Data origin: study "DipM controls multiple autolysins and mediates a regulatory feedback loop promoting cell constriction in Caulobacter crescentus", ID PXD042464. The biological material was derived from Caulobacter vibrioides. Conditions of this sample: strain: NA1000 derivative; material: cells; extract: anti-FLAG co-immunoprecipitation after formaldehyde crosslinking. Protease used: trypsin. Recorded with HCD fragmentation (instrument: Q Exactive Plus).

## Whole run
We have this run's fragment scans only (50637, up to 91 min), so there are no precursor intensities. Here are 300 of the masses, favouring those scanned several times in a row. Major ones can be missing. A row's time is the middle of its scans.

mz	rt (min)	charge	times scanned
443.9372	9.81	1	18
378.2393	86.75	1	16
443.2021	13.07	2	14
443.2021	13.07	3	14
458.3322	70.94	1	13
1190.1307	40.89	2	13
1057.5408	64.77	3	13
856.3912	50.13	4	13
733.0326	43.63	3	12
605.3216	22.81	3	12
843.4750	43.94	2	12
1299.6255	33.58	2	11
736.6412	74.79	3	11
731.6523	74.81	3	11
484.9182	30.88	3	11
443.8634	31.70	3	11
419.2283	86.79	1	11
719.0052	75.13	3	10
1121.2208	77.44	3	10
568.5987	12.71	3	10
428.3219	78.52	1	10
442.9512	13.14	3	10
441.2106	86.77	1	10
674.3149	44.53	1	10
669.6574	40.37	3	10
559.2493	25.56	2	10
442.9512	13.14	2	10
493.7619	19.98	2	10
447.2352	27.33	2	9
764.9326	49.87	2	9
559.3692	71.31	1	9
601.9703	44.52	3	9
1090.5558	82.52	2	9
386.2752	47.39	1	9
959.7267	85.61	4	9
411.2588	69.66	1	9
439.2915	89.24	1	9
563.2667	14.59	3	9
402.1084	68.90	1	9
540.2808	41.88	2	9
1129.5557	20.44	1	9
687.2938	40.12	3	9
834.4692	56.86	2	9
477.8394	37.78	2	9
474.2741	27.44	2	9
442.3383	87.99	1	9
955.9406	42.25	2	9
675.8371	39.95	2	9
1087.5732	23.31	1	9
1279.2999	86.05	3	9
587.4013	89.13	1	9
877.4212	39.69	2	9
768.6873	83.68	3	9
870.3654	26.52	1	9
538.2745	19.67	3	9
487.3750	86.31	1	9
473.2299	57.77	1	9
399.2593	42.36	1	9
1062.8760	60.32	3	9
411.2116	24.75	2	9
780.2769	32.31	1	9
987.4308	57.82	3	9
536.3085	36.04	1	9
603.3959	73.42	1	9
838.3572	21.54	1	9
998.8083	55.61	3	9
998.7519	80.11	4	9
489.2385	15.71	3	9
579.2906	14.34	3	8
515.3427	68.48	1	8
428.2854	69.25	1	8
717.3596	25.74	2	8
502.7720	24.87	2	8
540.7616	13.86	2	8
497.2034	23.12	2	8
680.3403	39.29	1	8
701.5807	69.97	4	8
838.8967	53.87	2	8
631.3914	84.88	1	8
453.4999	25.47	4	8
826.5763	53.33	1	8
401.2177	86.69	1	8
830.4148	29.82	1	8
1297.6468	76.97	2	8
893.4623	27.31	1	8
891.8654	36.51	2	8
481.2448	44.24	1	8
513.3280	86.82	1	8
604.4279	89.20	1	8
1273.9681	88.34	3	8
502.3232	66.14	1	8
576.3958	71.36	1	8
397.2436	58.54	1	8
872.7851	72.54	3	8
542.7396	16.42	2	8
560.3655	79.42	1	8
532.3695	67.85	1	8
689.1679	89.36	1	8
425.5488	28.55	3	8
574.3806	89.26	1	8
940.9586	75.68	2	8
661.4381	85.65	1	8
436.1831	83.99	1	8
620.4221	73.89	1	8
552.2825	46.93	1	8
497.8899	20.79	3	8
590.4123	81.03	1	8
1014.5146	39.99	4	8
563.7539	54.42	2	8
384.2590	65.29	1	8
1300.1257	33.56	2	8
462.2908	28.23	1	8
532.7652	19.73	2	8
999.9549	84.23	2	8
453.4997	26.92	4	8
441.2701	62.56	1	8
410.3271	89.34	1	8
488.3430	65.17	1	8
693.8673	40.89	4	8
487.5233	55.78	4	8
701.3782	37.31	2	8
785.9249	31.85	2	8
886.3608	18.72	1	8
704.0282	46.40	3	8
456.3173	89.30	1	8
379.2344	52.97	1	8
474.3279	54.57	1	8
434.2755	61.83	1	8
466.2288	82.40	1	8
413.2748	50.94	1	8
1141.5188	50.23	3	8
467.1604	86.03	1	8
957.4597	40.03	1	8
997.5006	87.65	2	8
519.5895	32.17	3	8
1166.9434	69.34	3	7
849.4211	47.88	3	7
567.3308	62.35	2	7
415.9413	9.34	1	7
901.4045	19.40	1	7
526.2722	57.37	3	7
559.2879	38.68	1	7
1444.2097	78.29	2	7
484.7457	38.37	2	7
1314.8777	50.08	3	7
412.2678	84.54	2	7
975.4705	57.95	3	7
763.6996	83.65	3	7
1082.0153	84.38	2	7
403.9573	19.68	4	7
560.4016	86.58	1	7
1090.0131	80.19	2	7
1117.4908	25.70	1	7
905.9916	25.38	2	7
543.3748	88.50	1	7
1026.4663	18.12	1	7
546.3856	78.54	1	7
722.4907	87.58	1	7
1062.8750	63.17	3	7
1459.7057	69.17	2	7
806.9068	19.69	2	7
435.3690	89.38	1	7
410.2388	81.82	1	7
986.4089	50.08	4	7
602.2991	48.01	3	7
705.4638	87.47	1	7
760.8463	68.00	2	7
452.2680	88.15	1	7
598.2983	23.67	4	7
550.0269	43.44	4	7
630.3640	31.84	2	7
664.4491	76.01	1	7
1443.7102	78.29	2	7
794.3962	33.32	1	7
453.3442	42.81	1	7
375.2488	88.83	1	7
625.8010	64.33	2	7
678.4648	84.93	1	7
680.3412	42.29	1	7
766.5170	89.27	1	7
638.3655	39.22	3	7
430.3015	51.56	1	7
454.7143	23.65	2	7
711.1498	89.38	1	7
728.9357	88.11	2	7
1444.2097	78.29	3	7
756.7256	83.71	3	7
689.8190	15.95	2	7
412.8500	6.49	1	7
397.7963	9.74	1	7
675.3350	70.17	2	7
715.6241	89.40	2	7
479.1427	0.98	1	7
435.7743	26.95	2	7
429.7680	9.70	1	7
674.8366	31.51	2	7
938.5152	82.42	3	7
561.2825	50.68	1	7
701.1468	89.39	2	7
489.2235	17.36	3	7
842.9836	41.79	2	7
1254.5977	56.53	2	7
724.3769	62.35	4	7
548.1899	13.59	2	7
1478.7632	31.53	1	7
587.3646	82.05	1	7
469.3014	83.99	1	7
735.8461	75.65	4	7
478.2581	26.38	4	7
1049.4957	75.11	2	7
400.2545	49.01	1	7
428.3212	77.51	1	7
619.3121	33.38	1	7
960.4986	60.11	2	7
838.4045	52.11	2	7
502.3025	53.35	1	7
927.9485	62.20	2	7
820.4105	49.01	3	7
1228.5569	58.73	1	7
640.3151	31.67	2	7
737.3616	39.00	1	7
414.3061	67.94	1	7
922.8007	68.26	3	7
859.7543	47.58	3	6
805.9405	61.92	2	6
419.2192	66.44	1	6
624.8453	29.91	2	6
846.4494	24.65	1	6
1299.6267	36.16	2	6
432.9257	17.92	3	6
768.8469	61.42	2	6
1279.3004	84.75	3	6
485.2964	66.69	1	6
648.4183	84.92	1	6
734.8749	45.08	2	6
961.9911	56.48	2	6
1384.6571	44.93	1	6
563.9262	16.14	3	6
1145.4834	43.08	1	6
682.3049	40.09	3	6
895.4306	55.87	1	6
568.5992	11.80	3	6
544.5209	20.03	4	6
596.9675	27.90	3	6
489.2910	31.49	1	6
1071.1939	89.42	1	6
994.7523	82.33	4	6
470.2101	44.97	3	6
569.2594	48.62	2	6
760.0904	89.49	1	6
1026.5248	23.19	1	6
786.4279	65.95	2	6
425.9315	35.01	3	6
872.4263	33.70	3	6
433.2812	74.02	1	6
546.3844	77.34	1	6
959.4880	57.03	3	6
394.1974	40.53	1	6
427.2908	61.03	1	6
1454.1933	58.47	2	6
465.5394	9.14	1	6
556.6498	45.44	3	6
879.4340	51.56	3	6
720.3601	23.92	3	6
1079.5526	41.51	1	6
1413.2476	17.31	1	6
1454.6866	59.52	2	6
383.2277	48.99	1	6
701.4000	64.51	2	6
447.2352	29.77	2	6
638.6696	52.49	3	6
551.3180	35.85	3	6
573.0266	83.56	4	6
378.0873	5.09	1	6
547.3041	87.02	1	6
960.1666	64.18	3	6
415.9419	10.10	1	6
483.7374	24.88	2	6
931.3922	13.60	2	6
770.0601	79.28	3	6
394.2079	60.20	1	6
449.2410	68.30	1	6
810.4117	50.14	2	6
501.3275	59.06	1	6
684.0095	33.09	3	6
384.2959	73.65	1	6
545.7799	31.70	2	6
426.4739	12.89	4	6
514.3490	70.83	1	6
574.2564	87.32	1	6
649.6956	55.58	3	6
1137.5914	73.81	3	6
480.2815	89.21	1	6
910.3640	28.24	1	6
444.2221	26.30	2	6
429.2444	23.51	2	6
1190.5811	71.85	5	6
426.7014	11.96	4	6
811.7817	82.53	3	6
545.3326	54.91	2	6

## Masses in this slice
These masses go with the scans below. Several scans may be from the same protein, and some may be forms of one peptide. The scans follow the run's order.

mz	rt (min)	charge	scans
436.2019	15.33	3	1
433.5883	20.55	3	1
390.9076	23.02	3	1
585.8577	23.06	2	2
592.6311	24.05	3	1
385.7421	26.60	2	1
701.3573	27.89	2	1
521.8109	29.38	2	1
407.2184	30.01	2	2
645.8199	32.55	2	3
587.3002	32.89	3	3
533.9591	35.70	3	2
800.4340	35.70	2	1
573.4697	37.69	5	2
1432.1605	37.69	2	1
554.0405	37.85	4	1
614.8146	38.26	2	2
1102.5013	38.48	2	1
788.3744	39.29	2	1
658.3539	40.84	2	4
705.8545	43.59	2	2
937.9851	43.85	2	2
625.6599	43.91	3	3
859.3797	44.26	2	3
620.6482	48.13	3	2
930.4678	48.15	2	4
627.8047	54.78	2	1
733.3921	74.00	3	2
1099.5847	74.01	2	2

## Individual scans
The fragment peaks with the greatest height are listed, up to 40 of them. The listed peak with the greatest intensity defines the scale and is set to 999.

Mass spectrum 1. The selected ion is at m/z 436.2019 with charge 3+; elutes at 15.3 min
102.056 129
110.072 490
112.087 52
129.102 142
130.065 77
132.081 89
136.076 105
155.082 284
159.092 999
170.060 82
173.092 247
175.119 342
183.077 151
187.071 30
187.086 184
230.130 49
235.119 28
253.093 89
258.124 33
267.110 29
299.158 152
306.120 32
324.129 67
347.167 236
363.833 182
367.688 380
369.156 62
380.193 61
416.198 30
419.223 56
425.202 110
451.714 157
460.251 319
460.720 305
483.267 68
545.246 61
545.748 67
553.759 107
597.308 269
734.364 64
Peptide: EAWADHHLGDR
How sure: 99%
Close rivals: none
Fragment matches:
* 159.09 = immonium W
* 110.07 = immonium H
* 367.69 = y6^2+
* 175.12 = y1
* 460.25 = y4
* 460.72 = y8^2+
* 597.31 = y5
* 173.09 = a2
* 347.17 = y3
* 451.71 = y8-18^2+
* 299.16 = y5^2+
* 183.08 = b2-18
* 102.06 = a1
* 425.20 = y7^2+
* 553.76 = y9^2+
* 253.09 = int DH
* 324.13 = int ADH
* 545.75 = y9-17^2+ isotope
* 734.36 = y6
* 369.16 = b3-18
* 545.25 = y9-17^2+
* 112.09 = immonium R-17
* 230.13 = int AW-28
* 258.12 = int AW
* 416.20 = y7-18^2+
* 187.07 = int AD

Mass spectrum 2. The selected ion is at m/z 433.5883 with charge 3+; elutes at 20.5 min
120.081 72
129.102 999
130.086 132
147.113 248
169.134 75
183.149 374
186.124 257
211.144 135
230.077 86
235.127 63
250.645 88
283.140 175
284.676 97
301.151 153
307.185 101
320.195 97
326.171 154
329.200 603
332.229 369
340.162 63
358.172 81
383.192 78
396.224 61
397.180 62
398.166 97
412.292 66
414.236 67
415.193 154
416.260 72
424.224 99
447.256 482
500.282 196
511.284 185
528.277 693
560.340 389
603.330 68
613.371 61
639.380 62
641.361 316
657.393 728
Peptide: NDKGLLPLDGKK with an M+1 precursor
How sure: 99%
Close rivals: none
Fragment matches:
* 129.10 = y1-18
* 657.39 = y6
* 528.28 = b5
* 329.20 = y6^2+
* 447.26 = y4
* 560.34 = y5
* 183.15 = int LP-28
* 332.23 = y3
* 641.36 = b6
* 186.12 = int KG
* 147.11 = y1
* 500.28 = a5
* 511.28 = int PLDGK
* 326.17 = int PLD
* 415.19 = b4
* 301.15 = int DKG
* 211.14 = int LP
* 130.09 = y1-17
* 398.17 = b4-17
* 320.20 = y6-18^2+
* 230.08 = b2
* 358.17 = b3
* 383.19 = int PLDG
* 414.24 = int DKGL
* 412.29 = int KGLL
* 340.16 = b3-18
* 639.38 = y6-18
* 397.18 = b4-18
* 613.37 = a6

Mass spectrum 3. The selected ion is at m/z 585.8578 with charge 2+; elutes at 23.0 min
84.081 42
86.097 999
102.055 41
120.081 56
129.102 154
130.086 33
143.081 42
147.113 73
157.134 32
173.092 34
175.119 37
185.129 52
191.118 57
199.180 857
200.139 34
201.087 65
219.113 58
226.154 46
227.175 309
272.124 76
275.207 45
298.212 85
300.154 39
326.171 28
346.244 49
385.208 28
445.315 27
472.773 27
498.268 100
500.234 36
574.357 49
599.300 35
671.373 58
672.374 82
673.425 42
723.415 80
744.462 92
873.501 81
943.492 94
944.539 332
Peptide: LIAEAVEVAKK
How sure: 99%
Close rivals: none
Fragment matches:
* 86.10 = immonium L/I
* 199.18 = a2
* 944.54 = y9
* 227.18 = b2
* 129.10 = y1-18
* 744.46 = y7
* 298.21 = b3
* 873.50 = y8
* 272.12 = int AEA
* 147.11 = y1
* 201.09 = int AE
* 185.13 = int IA
* 574.36 = y5
* 346.24 = y3
* 275.21 = y2
* 673.43 = y6
* 84.08 = immonium K-17
* 102.06 = immonium E
* 300.15 = int EAV
* 173.09 = int AE-28
* 200.14 = int AK
* 130.09 = y1-17
* 157.13 = int IA-28
* 385.21 = int IAEA
* 445.32 = y4
* 472.77 = y9^2+

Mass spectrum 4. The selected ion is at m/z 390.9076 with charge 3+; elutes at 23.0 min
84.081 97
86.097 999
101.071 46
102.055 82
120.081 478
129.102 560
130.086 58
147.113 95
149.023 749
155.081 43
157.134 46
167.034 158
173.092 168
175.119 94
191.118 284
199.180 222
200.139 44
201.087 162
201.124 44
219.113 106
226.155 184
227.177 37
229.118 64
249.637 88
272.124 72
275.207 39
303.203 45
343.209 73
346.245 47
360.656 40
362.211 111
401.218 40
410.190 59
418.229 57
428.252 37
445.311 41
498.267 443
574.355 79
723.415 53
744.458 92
The same neutral mass as scan 3, at another charge and at about the same time. Recurring here: scan 3's b2, y1, y2, y3, y4, y5 and y7.
Peptide: LIAEAVEVAKK
How sure: 99%
Close rivals: none
Fragment matches:
* 86.10 = immonium L/I
* 129.10 = y1-18
* 199.18 = a2
* 84.08 = immonium K-17
* 147.11 = y1
* 744.46 = y7
* 102.06 = immonium E
* 574.36 = y5
* 272.12 = int AEA
* 130.09 = y1-17
* 346.25 = y3
* 445.31 = y4
* 275.21 = y2
* 428.25 = y8-18^2+
* 227.18 = b2

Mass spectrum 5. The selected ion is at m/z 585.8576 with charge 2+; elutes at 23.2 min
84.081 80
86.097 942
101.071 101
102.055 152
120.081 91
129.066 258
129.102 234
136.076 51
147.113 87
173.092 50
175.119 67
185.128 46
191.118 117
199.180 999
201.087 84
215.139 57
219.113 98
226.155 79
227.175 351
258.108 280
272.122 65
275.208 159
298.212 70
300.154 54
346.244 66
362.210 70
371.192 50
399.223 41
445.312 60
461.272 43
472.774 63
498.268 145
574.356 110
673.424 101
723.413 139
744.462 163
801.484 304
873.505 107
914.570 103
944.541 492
The same neutral mass as scan 4, at another charge and at about the same time. Shared peaks include scan 4's b2, y1, y2, y3, y4, y5 and y7.
Peptide: LIAEAVEVAKK
How sure: 99%
Close rivals: none
Fragment matches:
* 199.18 = a2
* 86.10 = immonium L/I
* 944.54 = y9
* 227.18 = b2
* 129.10 = y1-18
* 744.46 = y7
* 275.21 = y2
* 102.06 = immonium E
* 574.36 = y5
* 873.51 = y8
* 673.42 = y6
* 147.11 = y1
* 201.09 = int AE
* 84.08 = immonium K-17
* 298.21 = b3
* 346.24 = y3
* 272.12 = int AEA
* 472.77 = y9^2+
* 445.31 = y4
* 300.15 = int EAV
* 173.09 = int AE-28
* 185.13 = int IA
* 399.22 = int AVEV
Probably mixed in: GAEIGAVLADKK (2+, m/z 586.34): b2 129.07, b3 258.11, b4 371.19, y4 461.27, y8 801.48, y9 914.57

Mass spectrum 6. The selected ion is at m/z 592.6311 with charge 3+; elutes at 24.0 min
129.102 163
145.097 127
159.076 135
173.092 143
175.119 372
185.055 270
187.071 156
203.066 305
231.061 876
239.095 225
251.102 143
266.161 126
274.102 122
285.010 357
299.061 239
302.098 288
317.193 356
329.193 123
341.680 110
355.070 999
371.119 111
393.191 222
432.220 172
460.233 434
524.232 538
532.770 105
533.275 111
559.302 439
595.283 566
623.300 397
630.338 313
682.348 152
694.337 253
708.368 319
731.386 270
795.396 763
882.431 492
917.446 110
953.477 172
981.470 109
Peptide: HKLTSDLGETAVMAM(+15.99)R
How sure: 95%
Close rivals: none
Fragment matches:
* 524.23 = y4
* 559.30 = y5-64
* 460.23 = y4-64
* 623.30 = y5
* 175.12 = y1
* 630.34 = y6-64
* 731.39 = y7-64
* 694.34 = y6
* 393.19 = y3
* 682.35 = b6
* 266.16 = b2
* 329.19 = y3-64
* 533.28 = b10-18^2+ isotope
* 341.68 = b6^2+
* 917.45 = y9-64
* 532.77 = b10-18^2+
Probably mixed in: DDASSLYDAAR (2+, m/z 592.26): b2 231.06, b3 302.10, y3 317.19, y4 432.22, y5 595.28, y6 708.37, y7 795.40, y8 882.43

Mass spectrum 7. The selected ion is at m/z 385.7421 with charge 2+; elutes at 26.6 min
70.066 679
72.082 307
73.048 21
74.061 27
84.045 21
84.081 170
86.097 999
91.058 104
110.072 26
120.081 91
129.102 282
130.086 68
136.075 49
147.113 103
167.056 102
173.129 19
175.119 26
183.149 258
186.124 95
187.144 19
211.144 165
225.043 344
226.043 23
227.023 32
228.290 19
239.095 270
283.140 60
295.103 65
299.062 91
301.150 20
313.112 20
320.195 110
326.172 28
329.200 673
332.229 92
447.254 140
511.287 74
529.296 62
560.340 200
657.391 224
Peptide: LPLDGKK
How sure: 99%
Close rivals: none
Fragment matches:
* 86.10 = immonium L/I
* 70.07 = immonium P
* 329.20 = y6^2+
* 129.10 = y1-18
* 183.15 = a2
* 657.39 = y6
* 560.34 = y5
* 84.08 = immonium K-17
* 211.14 = b2
* 447.25 = y4
* 320.20 = y6-18^2+
* 147.11 = y1
* 186.12 = int GK
* 332.23 = y3
* 511.29 = int PLDGK
* 130.09 = y1-17
* 326.17 = int PLD
* 301.15 = int DGK

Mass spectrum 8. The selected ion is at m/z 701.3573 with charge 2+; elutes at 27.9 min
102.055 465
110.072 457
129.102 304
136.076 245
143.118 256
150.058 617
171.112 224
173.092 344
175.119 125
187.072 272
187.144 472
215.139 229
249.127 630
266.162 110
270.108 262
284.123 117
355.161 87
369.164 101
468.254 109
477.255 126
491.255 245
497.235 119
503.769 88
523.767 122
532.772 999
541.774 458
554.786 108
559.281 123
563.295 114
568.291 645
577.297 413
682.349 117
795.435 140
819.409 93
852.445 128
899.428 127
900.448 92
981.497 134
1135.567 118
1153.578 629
Relative to scan 6, this peptide measures about 374.17 Da lighter. The peaks in common include that scan's b2 and b6. Shifted by that mass: scan 6's y4 to 150.06 (y1 here), y5 to 249.13 (y2 here).
Peptide: HKLTSDLGETAVM
How sure: 99%
Close rivals: none
Fragment matches:
* 532.77 = b10-18^2+
* 568.29 = b11-18^2+
* 249.13 = y2
* 1153.58 = b11
* 150.06 = y1
* 187.14 = int LT-28
* 102.06 = immonium E
* 541.77 = b10^2+
* 110.07 = immonium H
* 577.30 = b11^2+
* 173.09 = int TA
* 187.07 = int GE
* 143.12 = int LG-28
* 491.26 = b9^2+
* 215.14 = int LT
* 171.11 = int LG
* 795.44 = b7
* 981.50 = b9
* 852.45 = b8
* 1135.57 = b11-18
* 682.35 = b6
* 266.16 = b2

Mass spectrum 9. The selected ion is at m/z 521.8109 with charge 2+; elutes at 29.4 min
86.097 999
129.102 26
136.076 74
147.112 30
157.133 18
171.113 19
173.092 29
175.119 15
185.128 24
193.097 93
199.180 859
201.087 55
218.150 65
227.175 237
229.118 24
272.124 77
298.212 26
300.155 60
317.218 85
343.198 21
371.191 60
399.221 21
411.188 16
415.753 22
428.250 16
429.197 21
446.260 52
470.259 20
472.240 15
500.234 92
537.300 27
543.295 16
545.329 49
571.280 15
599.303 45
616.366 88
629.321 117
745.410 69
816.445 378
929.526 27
Relative to scan 5, this peptide measures about 128.09 Da lighter. Recurring here: scan 5's b2, b3 and y1. Shifted by that mass: scan 5's y3 to 218.15 (y2 here), y4 to 317.22 (y3 here), y5 to 446.26 (y4 here), y6 to 545.33 (y5 here), y7 to 616.37 (y6 here).
Peptide: LIAEAVEVAK
How sure: 99%
Close rivals: none
Fragment matches:
* 86.10 = immonium L/I
* 199.18 = a2
* 816.45 = y8
* 227.18 = b2
* 616.37 = y6
* 317.22 = y3
* 272.12 = int AEA
* 745.41 = y7
* 218.15 = y2
* 371.19 = int AEAV
* 300.16 = int EAV
* 201.09 = int AE
* 446.26 = y4
* 545.33 = y5
* 147.11 = y1
* 173.09 = int AE-28
* 929.53 = y9
* 129.10 = y1-18
* 298.21 = b3
* 229.12 = int VE
* 185.13 = int IA
* 429.20 = int EAVE
* 399.22 = int AVEV
* 171.11 = int AV
* 157.13 = int IA-28
* 428.25 = y4-18

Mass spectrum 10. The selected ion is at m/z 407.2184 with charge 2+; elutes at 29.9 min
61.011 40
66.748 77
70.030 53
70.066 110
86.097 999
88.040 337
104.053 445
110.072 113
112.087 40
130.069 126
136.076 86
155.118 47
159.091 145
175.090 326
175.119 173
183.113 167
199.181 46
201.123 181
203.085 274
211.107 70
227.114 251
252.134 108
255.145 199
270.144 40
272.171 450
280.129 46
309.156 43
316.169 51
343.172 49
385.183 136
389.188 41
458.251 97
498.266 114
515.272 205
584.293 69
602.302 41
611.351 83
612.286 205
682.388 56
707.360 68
Peptide: MALLGTHA
How sure: 99%
Close rivals: none
Fragment matches:
* 86.10 = immonium L/I
* 104.05 = immonium M
* 175.09 = a2
* 203.09 = b2
* 227.11 = y2
* 385.18 = y4
* 498.27 = y5
* 110.07 = immonium H
* 611.35 = y6
* 682.39 = y7
* 316.17 = b3

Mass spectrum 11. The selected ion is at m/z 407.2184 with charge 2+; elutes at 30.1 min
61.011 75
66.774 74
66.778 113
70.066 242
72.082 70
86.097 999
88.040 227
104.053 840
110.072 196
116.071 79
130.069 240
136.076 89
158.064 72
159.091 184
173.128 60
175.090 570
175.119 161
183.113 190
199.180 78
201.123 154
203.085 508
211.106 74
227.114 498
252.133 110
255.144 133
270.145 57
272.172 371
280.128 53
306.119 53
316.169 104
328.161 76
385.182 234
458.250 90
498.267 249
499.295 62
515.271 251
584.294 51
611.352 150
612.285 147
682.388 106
The same precursor as scan 10 and at about the same time. The peaks in common include that scan's b2, b3, y2, y4, y5, y6 and y7.
Peptide: MALLGTHA
How sure: 99%
Close rivals: none
Fragment matches:
* 86.10 = immonium L/I
* 104.05 = immonium M
* 175.09 = a2
* 203.09 = b2
* 227.11 = y2
* 498.27 = y5
* 385.18 = y4
* 110.07 = immonium H
* 611.35 = y6
* 682.39 = y7
* 316.17 = b3
* 328.16 = y3

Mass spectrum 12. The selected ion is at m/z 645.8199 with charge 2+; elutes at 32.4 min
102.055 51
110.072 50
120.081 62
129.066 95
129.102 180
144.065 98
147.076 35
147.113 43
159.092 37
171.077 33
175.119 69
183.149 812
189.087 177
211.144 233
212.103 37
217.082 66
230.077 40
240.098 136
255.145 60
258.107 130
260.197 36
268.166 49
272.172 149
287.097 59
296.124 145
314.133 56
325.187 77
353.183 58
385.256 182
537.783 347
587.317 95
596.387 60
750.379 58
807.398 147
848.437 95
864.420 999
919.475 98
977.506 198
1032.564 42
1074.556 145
Peptide: DTPIGGYSDIPR
How sure: 99%
Close rivals: none
Fragment matches:
* 864.42 = y8
* 183.15 = int PI-28
* 537.78 = y10^2+
* 211.14 = int PI
* 977.51 = y9
* 385.26 = y3
* 189.09 = a2
* 272.17 = y2
* 807.40 = y7
* 296.12 = b3-18
* 1074.56 = y10
* 587.32 = y5
* 325.19 = int PIGG
* 175.12 = y1
* 217.08 = b2
* 255.15 = y2-17
* 750.38 = y6
* 314.13 = b3
* 268.17 = int PIG

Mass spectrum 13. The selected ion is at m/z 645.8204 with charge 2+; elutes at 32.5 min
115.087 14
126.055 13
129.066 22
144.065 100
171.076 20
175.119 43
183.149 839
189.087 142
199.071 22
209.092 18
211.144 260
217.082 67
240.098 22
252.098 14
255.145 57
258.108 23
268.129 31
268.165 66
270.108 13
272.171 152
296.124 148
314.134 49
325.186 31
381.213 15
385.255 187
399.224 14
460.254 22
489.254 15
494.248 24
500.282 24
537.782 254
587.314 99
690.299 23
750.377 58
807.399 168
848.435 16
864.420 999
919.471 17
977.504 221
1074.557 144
The same precursor as scan 12 and at about the same time. Shared peaks include scan 12's y3, y5, y6, y7, y8, y9, y10 and y10^2+.
Peptide: DTPIGGYSDIPR
How sure: 99%
Close rivals: none
Fragment matches:
* 864.42 = y8
* 183.15 = int PI-28
* 211.14 = int PI
* 537.78 = y10^2+
* 977.50 = y9
* 385.26 = y3
* 807.40 = y7
* 272.17 = y2
* 296.12 = b3-18
* 1074.56 = y10
* 189.09 = a2
* 587.31 = y5
* 217.08 = b2
* 268.17 = int PIG
* 750.38 = y6
* 255.15 = y2-17
* 314.13 = b3
* 175.12 = y1
* 325.19 = int PIGG
* 500.28 = y4
* 199.07 = b2-18
* 489.25 = y9^2+

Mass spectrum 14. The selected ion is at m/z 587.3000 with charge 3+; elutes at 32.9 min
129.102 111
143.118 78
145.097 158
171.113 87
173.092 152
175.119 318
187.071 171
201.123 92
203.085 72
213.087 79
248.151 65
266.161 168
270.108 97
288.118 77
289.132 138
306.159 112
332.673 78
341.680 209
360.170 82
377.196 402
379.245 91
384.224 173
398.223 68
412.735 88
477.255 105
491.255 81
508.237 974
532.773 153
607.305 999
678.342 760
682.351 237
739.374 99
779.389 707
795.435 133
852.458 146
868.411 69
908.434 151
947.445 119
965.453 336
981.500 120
Relative to scan 6, the neutral mass is about 15.99 Da lighter. The peaks in common include scan 6's b2, b6, b6^2+ and y1. Moved by the same mass: that scan's y3 to 377.20, y4 to 508.24, y5 to 607.31, y6 to 678.34.
Peptide: HKLTSDLGETAVMAMR
How sure: 99%
Close rivals: none
Fragment matches:
* 607.31 = y5
* 508.24 = y4
* 678.34 = y6
* 779.39 = y7
* 377.20 = y3
* 965.45 = y9
* 175.12 = y1
* 682.35 = b6
* 341.68 = b6^2+
* 187.07 = int GE
* 266.16 = b2
* 145.10 = int TA-28
* 532.77 = b10-18^2+
* 173.09 = int TA
* 908.43 = y8
* 852.46 = b8
* 289.13 = y2-17
* 795.44 = b7
* 981.50 = b9
* 947.45 = y9-18
* 306.16 = y2
* 270.11 = int GET-18
* 379.25 = b3
* 171.11 = int LG
* 360.17 = y3-17
* 491.26 = b9^2+
* 143.12 = int LG-28
* 332.67 = b6-18^2+
* 288.12 = int GET
* 203.09 = int MA
* 398.22 = b7^2+
* 248.15 = b2-18

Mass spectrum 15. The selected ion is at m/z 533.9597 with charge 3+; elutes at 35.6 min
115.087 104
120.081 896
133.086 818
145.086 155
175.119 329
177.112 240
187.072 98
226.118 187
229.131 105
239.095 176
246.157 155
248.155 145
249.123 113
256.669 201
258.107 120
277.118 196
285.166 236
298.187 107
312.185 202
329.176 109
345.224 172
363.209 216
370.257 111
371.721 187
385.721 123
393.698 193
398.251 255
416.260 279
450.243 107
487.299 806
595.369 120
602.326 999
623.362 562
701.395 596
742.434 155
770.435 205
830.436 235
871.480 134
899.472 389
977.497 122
Peptide: AGRIPQFEVDAAVAR
How sure: 99%
Close rivals: none
Fragment matches:
* 602.33 = y6
* 120.08 = immonium F
* 487.30 = y5
* 701.40 = y7
* 623.36 = b6
* 899.47 = b8
* 175.12 = y1
* 416.26 = y4
* 398.25 = b4
* 285.17 = b3
* 830.44 = y8
* 770.44 = b7
* 312.19 = b6^2+
* 277.12 = int FE
* 226.12 = int PQ
* 345.22 = y3
* 246.16 = y2
* 742.43 = a7
* 248.16 = b5^2+
* 871.48 = a8
* 385.72 = b7^2+
* 977.50 = y9
* 258.11 = int DAA
* 595.37 = a6
* 249.12 = int FE-28
* 370.26 = a4
* 450.24 = b8^2+
* 229.13 = y2-17
* 187.07 = int DA

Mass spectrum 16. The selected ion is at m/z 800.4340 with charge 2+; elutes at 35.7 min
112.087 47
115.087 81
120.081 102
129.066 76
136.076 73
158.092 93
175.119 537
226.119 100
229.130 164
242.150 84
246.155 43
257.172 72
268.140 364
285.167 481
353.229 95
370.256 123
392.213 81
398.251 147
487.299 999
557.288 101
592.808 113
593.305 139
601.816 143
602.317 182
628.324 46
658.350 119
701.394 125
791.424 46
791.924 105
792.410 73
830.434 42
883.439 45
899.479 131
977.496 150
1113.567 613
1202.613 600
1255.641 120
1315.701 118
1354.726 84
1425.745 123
The same neutral mass as scan 15, at another charge and at about the same time. Shared peaks include that scan's b4, b8, y1, y2, y5, y7, y8 and y9.
Peptide: AGRIPQFEVDAAVAR
How sure: 99%
Close rivals: none
Fragment matches:
* 487.30 = y5
* 1113.57 = b10
* 1202.61 = y11
* 175.12 = y1
* 285.17 = b3
* 268.14 = b3-17
* 602.32 = y11^2+ isotope
* 229.13 = y2-17
* 977.50 = y9
* 398.25 = b4
* 601.82 = y11^2+
* 593.31 = b11^2+ isotope
* 899.48 = b8
* 701.39 = y7
* 1425.75 = b14
* 370.26 = a4
* 1255.64 = b12
* 658.35 = y12^2+
* 1315.70 = y12
* 592.81 = b11^2+
* 791.92 = p-17^2+
* 120.08 = immonium F
* 557.29 = b10^2+
* 226.12 = int PQ
* 158.09 = y1-17
* 242.15 = int AAV
* 129.07 = b2
* 257.17 = a3
* 112.09 = immonium R-17
* 791.42 = p-18^2+
* 628.32 = b12^2+
* 246.16 = y2
* 830.43 = y8

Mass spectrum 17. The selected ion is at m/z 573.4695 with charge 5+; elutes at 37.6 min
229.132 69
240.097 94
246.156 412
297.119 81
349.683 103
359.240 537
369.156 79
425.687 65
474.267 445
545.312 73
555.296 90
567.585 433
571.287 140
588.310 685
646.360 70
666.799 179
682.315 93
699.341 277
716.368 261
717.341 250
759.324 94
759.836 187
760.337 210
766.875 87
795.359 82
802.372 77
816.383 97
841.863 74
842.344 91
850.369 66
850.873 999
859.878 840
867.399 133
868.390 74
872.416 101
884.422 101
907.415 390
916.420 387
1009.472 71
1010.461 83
Peptide: EAWADHHLGDRDSLDLMGQQNDLAR
How sure: 90%
Close rivals: none
Fragment matches:
* 850.87 = b15-18^2+
* 859.88 = b15^2+
* 588.31 = y5
* 359.24 = y3
* 474.27 = y4
* 246.16 = y2
* 907.42 = b16-18^2+
* 916.42 = b16^2+
* 699.34 = y6-17
* 716.37 = y6
* 571.29 = y5-17
* 349.68 = y6-18^2+
* 884.42 = y8-17
* 1010.46 = b18^2+
* 369.16 = b3-18
* 802.37 = b14^2+
* 229.13 = y2-17

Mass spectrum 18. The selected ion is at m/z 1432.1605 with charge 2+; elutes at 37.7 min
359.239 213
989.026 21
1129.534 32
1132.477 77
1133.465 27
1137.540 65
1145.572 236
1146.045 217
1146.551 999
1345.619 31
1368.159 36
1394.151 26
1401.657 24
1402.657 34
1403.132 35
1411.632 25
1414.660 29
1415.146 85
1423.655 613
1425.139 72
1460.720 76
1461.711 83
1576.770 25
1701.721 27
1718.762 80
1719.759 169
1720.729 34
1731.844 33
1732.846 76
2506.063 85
Peptide: EAWADHHLGDRDSLDLMGQQNDLAR
How sure: 60%
Close rivals: anything else (40%)
Fragment matches:
* 1423.66 = p-17^2+
* 1145.57 = y10
* 1146.05 = y20^2+
* 359.24 = y3
* 1461.71 = y13 isotope
* 1718.76 = b15
* 1132.48 = b10
* 1460.72 = y13
* 1137.54 = y20-17^2+
* 1731.84 = y15
* 1701.72 = b15-17

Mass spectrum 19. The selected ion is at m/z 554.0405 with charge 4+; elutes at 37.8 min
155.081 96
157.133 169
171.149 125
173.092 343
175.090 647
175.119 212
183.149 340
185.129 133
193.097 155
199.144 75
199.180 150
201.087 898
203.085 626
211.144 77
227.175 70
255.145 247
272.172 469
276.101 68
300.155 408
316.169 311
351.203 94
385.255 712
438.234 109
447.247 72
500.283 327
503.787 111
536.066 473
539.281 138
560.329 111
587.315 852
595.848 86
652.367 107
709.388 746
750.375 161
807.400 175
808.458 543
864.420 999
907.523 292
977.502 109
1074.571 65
Against scan 13, this peptide measures about 922.51 Da heavier. Shared peaks include that scan's y1, y2, y3, y4, y6, y7, y8 and y9.
Peptide: MALLGTHAKDTPIGGYSDIPR
How sure: 99%
Close rivals: none
Fragment matches:
* 864.42 = y8
* 385.26 = y3
* 175.09 = a2
* 203.09 = b2
* 272.17 = y2
* 183.15 = int PI-28
* 500.28 = y4
* 316.17 = b3
* 255.15 = y2-17
* 175.12 = y1
* 807.40 = y7
* 157.13 = int AL-28
* 750.38 = y6
* 199.18 = int LL-28
* 185.13 = int AL
* 977.50 = y9
* 211.14 = int PI
* 227.18 = int LL

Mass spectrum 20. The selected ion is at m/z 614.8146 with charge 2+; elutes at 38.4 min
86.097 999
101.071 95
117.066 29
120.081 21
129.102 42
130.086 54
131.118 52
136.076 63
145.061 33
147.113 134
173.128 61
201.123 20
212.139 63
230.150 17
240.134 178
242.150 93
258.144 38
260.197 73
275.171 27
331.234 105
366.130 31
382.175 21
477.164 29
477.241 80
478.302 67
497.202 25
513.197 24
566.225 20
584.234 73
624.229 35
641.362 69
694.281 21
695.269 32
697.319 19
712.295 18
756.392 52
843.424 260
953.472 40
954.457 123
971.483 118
Peptide: GSIQSDYFAIK
How sure: 99%
Close rivals: none
Fragment matches:
* 86.10 = immonium L/I
* 843.42 = y7
* 240.13 = b3-18
* 147.11 = y1
* 954.46 = y8-17
* 971.48 = y8
* 331.23 = y3
* 101.07 = immonium Q
* 242.15 = int IQ
* 477.24 = y8-18^2+
* 260.20 = y2
* 641.36 = y5
* 478.30 = y4
* 136.08 = immonium Y
* 173.13 = int SI-28
* 130.09 = y1-17
* 756.39 = y6
* 129.10 = y1-18
* 953.47 = y8-18
* 258.14 = b3
* 145.06 = b2
* 366.13 = int SDY
* 117.07 = a2
* 497.20 = int DYFA
* 513.20 = int SDYF
* 382.18 = int YFA
* 120.08 = immonium F
* 201.12 = int SI
* 230.15 = a3

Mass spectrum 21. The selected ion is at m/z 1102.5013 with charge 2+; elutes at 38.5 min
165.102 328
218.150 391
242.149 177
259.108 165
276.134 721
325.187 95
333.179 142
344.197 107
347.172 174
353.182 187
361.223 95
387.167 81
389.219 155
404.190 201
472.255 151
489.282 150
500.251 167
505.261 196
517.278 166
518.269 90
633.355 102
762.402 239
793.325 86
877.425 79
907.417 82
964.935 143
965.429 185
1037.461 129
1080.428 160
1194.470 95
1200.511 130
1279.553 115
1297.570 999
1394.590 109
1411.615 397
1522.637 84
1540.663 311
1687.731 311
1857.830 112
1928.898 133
Peptide: FQAGLFENPYC(+57.02)DEKTADAK
How sure: 99%
Close rivals: none
Fragment matches:
* 1297.57 = y11
* 276.13 = b2
* 1411.62 = y12
* 218.15 = y2
* 1540.66 = y13
* 1687.73 = y14
* 762.40 = y7
* 404.19 = b4
* 505.26 = y5
* 965.43 = y17^2+ isotope
* 242.15 = int AGL
* 347.17 = b3
* 500.25 = b5-17
* 517.28 = b5
* 259.11 = b2-17
* 389.22 = int AGLF
* 489.28 = a5
* 964.94 = y17^2+
* 333.18 = y3
* 1928.90 = y17
* 1200.51 = y10
* 1037.46 = y9
* 1279.55 = y11-18
* 1857.83 = y16
* 1394.59 = y12-17
* 633.36 = y6
* 1522.64 = y13-18
* 907.42 = b8
* 387.17 = b4-17
* 877.43 = y8

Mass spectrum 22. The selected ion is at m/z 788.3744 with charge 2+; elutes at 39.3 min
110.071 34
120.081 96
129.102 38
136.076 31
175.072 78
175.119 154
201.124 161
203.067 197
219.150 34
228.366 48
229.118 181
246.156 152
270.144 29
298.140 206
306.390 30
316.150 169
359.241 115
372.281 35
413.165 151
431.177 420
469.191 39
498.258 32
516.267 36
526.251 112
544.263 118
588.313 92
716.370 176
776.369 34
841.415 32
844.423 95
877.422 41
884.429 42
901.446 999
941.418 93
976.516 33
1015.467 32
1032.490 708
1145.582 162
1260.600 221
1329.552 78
Relative to scan 17, the neutral mass is about 1287.58 Da lighter. The peaks in common include that scan's y2, y3, y5 and y6.
Peptide: DSLDLMGQQNDLAR
How sure: 99%
Close rivals: none
Fragment matches:
* 901.45 = y8
* 1032.49 = y9
* 431.18 = b4
* 1260.60 = y11
* 298.14 = b3-18
* 203.07 = b2
* 229.12 = int LD
* 716.37 = y6
* 316.15 = b3
* 1145.58 = y10
* 201.12 = int SL
* 175.12 = y1
* 246.16 = y2
* 413.17 = b4-18
* 544.26 = b5
* 359.24 = y3
* 526.25 = b5-18
* 844.42 = y7
* 588.31 = y5
* 175.07 = a2
* 884.43 = y8-17
* 516.27 = a5
* 1015.47 = y9-17

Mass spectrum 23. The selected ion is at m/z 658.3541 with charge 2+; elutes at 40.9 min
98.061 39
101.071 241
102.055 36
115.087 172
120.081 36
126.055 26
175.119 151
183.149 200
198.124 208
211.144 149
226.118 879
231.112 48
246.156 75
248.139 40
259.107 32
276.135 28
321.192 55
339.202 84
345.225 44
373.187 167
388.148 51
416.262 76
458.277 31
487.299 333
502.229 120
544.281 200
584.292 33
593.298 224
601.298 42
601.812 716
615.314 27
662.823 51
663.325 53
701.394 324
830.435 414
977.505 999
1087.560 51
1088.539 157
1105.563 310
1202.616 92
Against scan 16, the neutral mass is about 284.16 Da lighter. Shared peaks include scan 16's y1, y2, y5, y7, y8, y9, y11 and y11^2+. Moved by the same mass: that scan's b8 to 615.31 (b5 here).
Peptide: IPQFEVDAAVAR
How sure: 99%
Close rivals: none
Fragment matches:
* 977.51 = y9
* 226.12 = int PQ
* 601.81 = y11^2+
* 830.44 = y8
* 487.30 = y5
* 701.39 = y7
* 1105.56 = y10
* 101.07 = immonium Q
* 593.30 = y11-17^2+
* 198.12 = int PQ-28
* 544.28 = y10-18^2+
* 183.15 = a2
* 373.19 = int PQF
* 1088.54 = y10-17
* 175.12 = y1
* 211.14 = b2
* 502.23 = int PQFE
* 1202.62 = y11
* 339.20 = b3
* 416.26 = y4
* 246.16 = y2
* 321.19 = b3-18
* 1087.56 = y10-18
* 345.23 = y3
* 601.30 = int PQFEV
* 248.14 = int QF-28
* 120.08 = immonium F
* 102.06 = immonium E
* 276.14 = int QF
* 615.31 = b5

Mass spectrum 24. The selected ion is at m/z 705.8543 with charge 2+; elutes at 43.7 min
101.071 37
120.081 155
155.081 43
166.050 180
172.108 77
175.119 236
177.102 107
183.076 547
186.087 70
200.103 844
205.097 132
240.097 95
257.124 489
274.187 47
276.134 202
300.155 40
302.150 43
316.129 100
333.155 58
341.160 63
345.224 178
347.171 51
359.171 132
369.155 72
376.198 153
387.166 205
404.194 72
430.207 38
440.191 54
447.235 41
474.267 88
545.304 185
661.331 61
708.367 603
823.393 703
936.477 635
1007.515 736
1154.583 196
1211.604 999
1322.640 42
Peptide: AQGFALDYAEAVR
How sure: 99%
Close rivals: none
Fragment matches:
* 1211.60 = y11
* 200.10 = b2
* 1007.52 = y9
* 823.39 = y7
* 936.48 = y8
* 708.37 = y6
* 183.08 = b2-17
* 257.12 = b3
* 175.12 = y1
* 387.17 = b4-17
* 276.13 = int GFA
* 1154.58 = y10
* 545.30 = y5
* 345.22 = y3
* 120.08 = immonium F
* 376.20 = a4
* 205.10 = int GF
* 177.10 = int GF-28
* 240.10 = b3-17
* 474.27 = y4
* 172.11 = a2
* 404.19 = b4
* 186.09 = int QG
* 661.33 = y12-18^2+
* 333.16 = int QGF
* 274.19 = y2
* 1322.64 = y12-17
* 300.16 = int ALD
* 101.07 = immonium Q

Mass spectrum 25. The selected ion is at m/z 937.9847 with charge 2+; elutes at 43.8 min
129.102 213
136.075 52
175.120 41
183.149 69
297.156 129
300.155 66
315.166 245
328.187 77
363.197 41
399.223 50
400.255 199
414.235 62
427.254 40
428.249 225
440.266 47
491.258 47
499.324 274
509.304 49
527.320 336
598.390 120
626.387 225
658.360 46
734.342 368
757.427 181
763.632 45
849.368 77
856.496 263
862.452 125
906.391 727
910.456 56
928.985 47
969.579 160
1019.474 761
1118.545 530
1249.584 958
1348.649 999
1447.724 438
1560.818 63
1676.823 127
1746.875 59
Peptide: KADIVVMVLGDNEQTSR
How sure: 99%
Close rivals: none
Fragment matches:
* 1348.65 = y12
* 1249.58 = y11
* 1019.47 = y9
* 906.39 = y8
* 1118.55 = y10
* 1447.72 = y13
* 734.34 = y6
* 527.32 = b5
* 499.32 = a5
* 856.50 = b8
* 315.17 = b3
* 626.39 = b6
* 428.25 = b4
* 400.26 = a4
* 757.43 = b7
* 969.58 = b9
* 297.16 = b3-18
* 598.39 = a6
* 328.19 = int DIV
* 849.37 = y7
* 300.16 = int ADI
* 1560.82 = y14
* 1746.88 = y16
* 399.22 = int ADIV
* 509.30 = b5-18
* 491.26 = y4
* 928.99 = p-18^2+
* 363.20 = y3
* 175.12 = y1
* 427.25 = int DIVV

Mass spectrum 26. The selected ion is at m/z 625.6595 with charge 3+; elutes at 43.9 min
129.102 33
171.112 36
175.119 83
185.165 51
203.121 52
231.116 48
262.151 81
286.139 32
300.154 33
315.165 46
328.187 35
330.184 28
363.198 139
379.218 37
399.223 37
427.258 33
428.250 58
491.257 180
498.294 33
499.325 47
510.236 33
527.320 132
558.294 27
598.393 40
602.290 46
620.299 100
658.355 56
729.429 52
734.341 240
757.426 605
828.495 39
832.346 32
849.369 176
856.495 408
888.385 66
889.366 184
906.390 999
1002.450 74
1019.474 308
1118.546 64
Same neutral mass as scan 25, in a different charge state and at about the same time. Recurring here: that scan's y1, y3, y4, y6, y7, y8, y9 and y10.
Peptide: KADIVVMVLGDNEQTSR
How sure: 98%
Close rivals: none
Fragment matches:
* 906.39 = y8
* 757.43 = b7
* 856.50 = b8
* 1019.47 = y9
* 734.34 = y6
* 889.37 = y8-17
* 491.26 = y4
* 849.37 = y7
* 363.20 = y3
* 527.32 = b5
* 620.30 = y5
* 175.12 = y1
* 262.15 = y2
* 1002.45 = y9-17
* 888.39 = y8-18
* 1118.55 = y10
* 428.25 = b4
* 729.43 = a7
* 203.12 = int VM-28
* 231.12 = int VM
* 499.33 = a5
* 602.29 = y5-18
* 315.17 = b3
* 828.50 = a8
* 379.22 = b7^2+
* 399.22 = int ADIV
* 171.11 = int LG
* 328.19 = int DIV
* 427.26 = int DIVV
* 300.15 = int ADI
* 510.24 = y9^2+
* 286.14 = int LGD
* 832.35 = y7-17
* 330.18 = int VVM

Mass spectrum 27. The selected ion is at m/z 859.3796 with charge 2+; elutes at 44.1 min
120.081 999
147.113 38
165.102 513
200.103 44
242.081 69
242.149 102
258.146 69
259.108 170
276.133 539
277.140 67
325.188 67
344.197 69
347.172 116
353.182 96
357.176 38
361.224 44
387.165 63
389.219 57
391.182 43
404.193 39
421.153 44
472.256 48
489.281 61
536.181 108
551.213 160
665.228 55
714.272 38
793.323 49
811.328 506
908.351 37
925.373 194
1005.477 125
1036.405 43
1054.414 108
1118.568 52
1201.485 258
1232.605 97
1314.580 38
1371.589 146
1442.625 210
Compared with scan 21, the neutral mass is about 486.24 Da lighter. The peaks in common include that scan's b2, b3 and b4. Moved by the same mass: scan 21's y6 to 147.11 (y1 here), y8 to 391.18 (y3 here), y9 to 551.21 (y4 here), y10 to 714.27 (y5 here), y11 to 811.33 (y6 here).
Peptide: FQAGLFENPYC(+57.02)DEK
How sure: 99%
Close rivals: none
Fragment matches:
* 120.08 = immonium F
* 276.13 = b2
* 811.33 = y6
* 1201.49 = y9
* 925.37 = y7
* 259.11 = b2-17
* 551.21 = y4
* 1371.59 = y11
* 347.17 = b3
* 536.18 = int PYC(+57.02)D
* 1054.41 = y8
* 242.15 = int AGL
* 258.15 = y2-18
* 387.17 = b4-17
* 389.22 = int AGLF
* 665.23 = int PYC(+57.02)DE
* 793.32 = y6-18
* 200.10 = int QA
* 421.15 = int PYC(+57.02)
* 1036.41 = y8-18
* 391.18 = y3
* 404.19 = b4
* 147.11 = y1
* 714.27 = y5
* 908.35 = y7-17

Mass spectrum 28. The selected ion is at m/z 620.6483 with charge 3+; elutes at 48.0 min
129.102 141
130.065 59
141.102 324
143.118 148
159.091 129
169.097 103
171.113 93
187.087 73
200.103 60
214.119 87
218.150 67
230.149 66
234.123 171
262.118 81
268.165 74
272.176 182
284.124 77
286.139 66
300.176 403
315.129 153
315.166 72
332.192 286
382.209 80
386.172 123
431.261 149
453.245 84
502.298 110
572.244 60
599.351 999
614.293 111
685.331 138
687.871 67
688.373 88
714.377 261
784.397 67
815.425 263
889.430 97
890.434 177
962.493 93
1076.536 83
Peptide: IWAQDAVNFTDPAVNAK
How sure: 99%
Close rivals: none
Fragment matches:
* 599.35 = y6
* 141.10 = int PA-28
* 332.19 = y3
* 815.43 = y8
* 714.38 = y7
* 272.18 = a2
* 234.12 = int NF-28
* 315.13 = int AQD
* 431.26 = y4
* 143.12 = int AV-28
* 129.10 = y1-18
* 685.33 = b6
* 159.09 = immonium W
* 614.29 = b5
* 502.30 = y5
* 169.10 = int PA
* 171.11 = int AV
* 962.49 = y9
* 214.12 = int VN
* 453.25 = int PAVNA
* 1076.54 = y10
* 262.12 = int NF
* 382.21 = int PAVN
* 284.12 = int DPA
* 268.17 = int PAV
* 315.17 = y3-17
* 218.15 = y2
* 784.40 = b7
* 286.14 = int DAV
* 200.10 = int AQ

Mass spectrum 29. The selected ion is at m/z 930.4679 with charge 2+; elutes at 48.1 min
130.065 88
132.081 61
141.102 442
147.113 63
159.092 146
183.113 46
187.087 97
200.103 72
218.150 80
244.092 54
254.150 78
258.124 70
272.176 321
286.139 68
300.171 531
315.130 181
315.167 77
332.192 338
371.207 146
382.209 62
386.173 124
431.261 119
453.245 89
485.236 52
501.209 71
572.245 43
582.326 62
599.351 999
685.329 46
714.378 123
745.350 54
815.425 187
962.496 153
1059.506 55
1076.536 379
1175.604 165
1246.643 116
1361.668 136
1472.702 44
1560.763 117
Same neutral mass as scan 28, in a different charge state and at about the same time. Shared peaks include that scan's y2, y3, y4, y6, y7, y8, y9 and y10.
Peptide: IWAQDAVNFTDPAVNAK
How sure: 99%
Close rivals: none
Fragment matches:
* 599.35 = y6
* 300.17 = b2
* 1076.54 = y10
* 332.19 = y3
* 272.18 = a2
* 815.43 = y8
* 315.13 = int AQD
* 1175.60 = y11
* 962.50 = y9
* 159.09 = immonium W
* 371.21 = b3
* 1361.67 = y13
* 714.38 = y7
* 431.26 = y4
* 1560.76 = y15
* 1246.64 = y12
* 453.25 = int PAVNA
* 218.15 = y2
* 315.17 = y3-17
* 200.10 = int AQ
* 501.21 = int WAQD
* 258.12 = int WA
* 286.14 = int DAV
* 147.11 = y1
* 382.21 = int PAVN
* 582.33 = y6-17
* 1059.51 = y10-17
* 244.09 = int QD
* 685.33 = b6
* 1472.70 = y14-17

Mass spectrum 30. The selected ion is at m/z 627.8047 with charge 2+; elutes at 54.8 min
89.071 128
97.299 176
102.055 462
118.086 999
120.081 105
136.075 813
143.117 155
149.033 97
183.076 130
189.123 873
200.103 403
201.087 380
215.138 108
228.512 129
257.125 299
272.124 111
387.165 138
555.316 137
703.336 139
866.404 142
Relative to scan 24, this peptide measures about 156.10 Da lighter. Recurring here: that scan's b2 and b3. Shifted by that mass: scan 24's y2 to 118.09 (y1 here), y3 to 189.12 (y2 here).
Peptide: AQGFALDYAEAV
How sure: 99%
Close rivals: none
Fragment matches:
* 118.09 = y1
* 189.12 = y2
* 136.08 = immonium Y
* 102.06 = immonium E
* 200.10 = b2
* 201.09 = int AE
* 257.13 = b3
* 866.40 = b8
* 703.34 = b7
* 387.17 = b4-17
* 183.08 = b2-17
* 272.12 = int AEA
* 120.08 = immonium F

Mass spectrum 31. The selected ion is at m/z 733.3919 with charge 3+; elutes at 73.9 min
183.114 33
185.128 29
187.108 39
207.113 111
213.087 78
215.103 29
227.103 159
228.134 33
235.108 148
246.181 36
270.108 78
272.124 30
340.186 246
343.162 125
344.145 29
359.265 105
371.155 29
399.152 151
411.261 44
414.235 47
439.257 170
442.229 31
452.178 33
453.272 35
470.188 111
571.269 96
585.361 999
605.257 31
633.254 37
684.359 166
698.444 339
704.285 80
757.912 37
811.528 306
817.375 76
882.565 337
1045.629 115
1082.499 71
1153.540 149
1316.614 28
Peptide: AGVDVELPDGEAYALIPELVK
How sure: 99%
Close rivals: none
Fragment matches:
* 585.36 = y5
* 698.44 = y6
* 882.57 = y8
* 811.53 = y7
* 340.19 = int ELP
* 439.26 = int VELP
* 684.36 = b7
* 227.10 = int PE
* 399.15 = int PDGE
* 1153.54 = b12
* 235.11 = int AY
* 343.16 = b4
* 1045.63 = y9
* 207.11 = int AY-28
* 470.19 = int PDGEA
* 359.27 = y3
* 571.27 = b6
* 270.11 = int PDG
* 213.09 = int PD
* 1082.50 = b11
* 414.24 = a5
* 187.11 = int VD-28
* 757.91 = y14^2+
* 633.25 = int PDGEAY
* 246.18 = y2
* 453.27 = int LIPE
* 228.13 = b3
* 442.23 = b5
* 272.12 = int GVD
* 215.10 = int VD
* 344.15 = int DVE
* 185.13 = int AL
* 1316.61 = b13

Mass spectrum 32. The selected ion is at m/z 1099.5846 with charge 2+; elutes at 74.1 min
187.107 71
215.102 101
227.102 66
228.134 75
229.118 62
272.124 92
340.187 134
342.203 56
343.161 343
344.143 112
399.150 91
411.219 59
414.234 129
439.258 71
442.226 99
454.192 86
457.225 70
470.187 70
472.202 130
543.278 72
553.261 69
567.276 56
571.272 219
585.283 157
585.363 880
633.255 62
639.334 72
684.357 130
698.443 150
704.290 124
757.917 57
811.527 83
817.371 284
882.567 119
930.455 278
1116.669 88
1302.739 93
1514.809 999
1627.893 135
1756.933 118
The same neutral mass as scan 31, at another charge and at about the same time. The peaks in common include that scan's b5, b6, b7, y5, y6, y7, y8 and y14^2+.
Peptide: AGVDVELPDGEAYALIPELVK
How sure: 99%
Close rivals: none
Fragment matches:
* 1514.81 = y14
* 585.36 = y5
* 343.16 = b4
* 571.27 = b6
* 698.44 = y6
* 1627.89 = y15
* 340.19 = int ELP
* 684.36 = b7
* 414.23 = a5
* 882.57 = y8
* 1756.93 = y16
* 344.14 = int DVE
* 215.10 = int VD
* 442.23 = b5
* 1302.74 = y12
* 272.12 = int GVD
* 399.15 = int PDGE
* 1116.67 = y10
* 811.53 = y7
* 228.13 = b3
* 543.28 = a6
* 439.26 = int VELP
* 187.11 = int VD-28
* 470.19 = int PDGEA
* 553.26 = b6-18
* 227.10 = int PE
* 229.12 = int VE
* 633.26 = int PDGEAY
* 757.92 = y14^2+
* 342.20 = int VEL

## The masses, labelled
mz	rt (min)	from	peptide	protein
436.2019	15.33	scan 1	EAWADHHLGDR	beta-glucosidase (A0A0H3CBJ4)
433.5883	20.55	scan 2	NDKGLLPLDGKK with an M+1 precursor	beta-glucosidase (A0A0H3CBJ4)
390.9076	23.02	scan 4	LIAEAVEVAKK	beta-glucosidase (A0A0H3CBJ4)
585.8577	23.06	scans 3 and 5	LIAEAVEVAKK	beta-glucosidase (A0A0H3CBJ4)
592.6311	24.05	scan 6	HKLTSDLGETAVMAM(+15.99)R	beta-glucosidase (A0A0H3CBJ4)
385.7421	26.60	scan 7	LPLDGKK	beta-glucosidase (A0A0H3CBJ4)
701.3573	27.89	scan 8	HKLTSDLGETAVM	beta-glucosidase (A0A0H3CBJ4)
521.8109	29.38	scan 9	LIAEAVEVAK	beta-glucosidase (A0A0H3CBJ4)
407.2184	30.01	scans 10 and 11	MALLGTHA	beta-glucosidase (A0A0H3CBJ4)
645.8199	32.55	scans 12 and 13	DTPIGGYSDIPR	beta-glucosidase (A0A0H3CBJ4)
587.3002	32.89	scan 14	HKLTSDLGETAVMAMR	beta-glucosidase (A0A0H3CBJ4)
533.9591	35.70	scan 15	AGRIPQFEVDAAVAR	beta-glucosidase (A0A0H3CBJ4)
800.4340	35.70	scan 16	AGRIPQFEVDAAVAR	beta-glucosidase (A0A0H3CBJ4)
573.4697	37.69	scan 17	EAWADHHLGDRDSLDLMGQQNDLAR	beta-glucosidase (A0A0H3CBJ4)
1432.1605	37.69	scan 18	EAWADHHLGDRDSLDLMGQQNDLAR (uncertain)	beta-glucosidase (A0A0H3CBJ4), if the peptide is right
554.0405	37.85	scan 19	MALLGTHAKDTPIGGYSDIPR	beta-glucosidase (A0A0H3CBJ4)
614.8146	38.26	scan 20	GSIQSDYFAIK	beta-glucosidase (A0A0H3CBJ4)
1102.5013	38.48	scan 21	FQAGLFENPYC(+57.02)DEKTADAK	beta-glucosidase (A0A0H3CBJ4)
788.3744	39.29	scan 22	DSLDLMGQQNDLAR	beta-glucosidase (A0A0H3CBJ4)
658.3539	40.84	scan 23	IPQFEVDAAVAR	beta-glucosidase (A0A0H3CBJ4)
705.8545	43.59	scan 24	AQGFALDYAEAVR	beta-glucosidase (A0A0H3CBJ4)
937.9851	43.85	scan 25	KADIVVMVLGDNEQTSR	beta-glucosidase (A0A0H3CBJ4)
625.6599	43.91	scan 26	KADIVVMVLGDNEQTSR	beta-glucosidase (A0A0H3CBJ4)
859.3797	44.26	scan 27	FQAGLFENPYC(+57.02)DEK	beta-glucosidase (A0A0H3CBJ4)
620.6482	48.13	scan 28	IWAQDAVNFTDPAVNAK	beta-glucosidase (A0A0H3CBJ4)
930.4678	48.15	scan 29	IWAQDAVNFTDPAVNAK	beta-glucosidase (A0A0H3CBJ4)
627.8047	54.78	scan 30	AQGFALDYAEAV	beta-glucosidase (A0A0H3CBJ4)
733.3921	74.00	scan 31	AGVDVELPDGEAYALIPELVK	beta-glucosidase (A0A0H3CBJ4)
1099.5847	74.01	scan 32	AGVDVELPDGEAYALIPELVK	beta-glucosidase (A0A0H3CBJ4)

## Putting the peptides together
- Scans 1, 2, 3, 4, 5, 6, 7, 8, 9, 10, 11, 12, 13, 14, 15, 16, 17, 19, 20, 21, 22, 23, 24, 25, 26, 27, 28, 29, 30, 31 and 32: 22 peptides of beta-glucosidase (CCNA_03149, A0A0H3CBJ4). These scans cover residues 338-348, 354-405, 411-429, 452-463, 467-487, 502-514 and 520-588 of its 806 residues. Scan 18 may belong here too.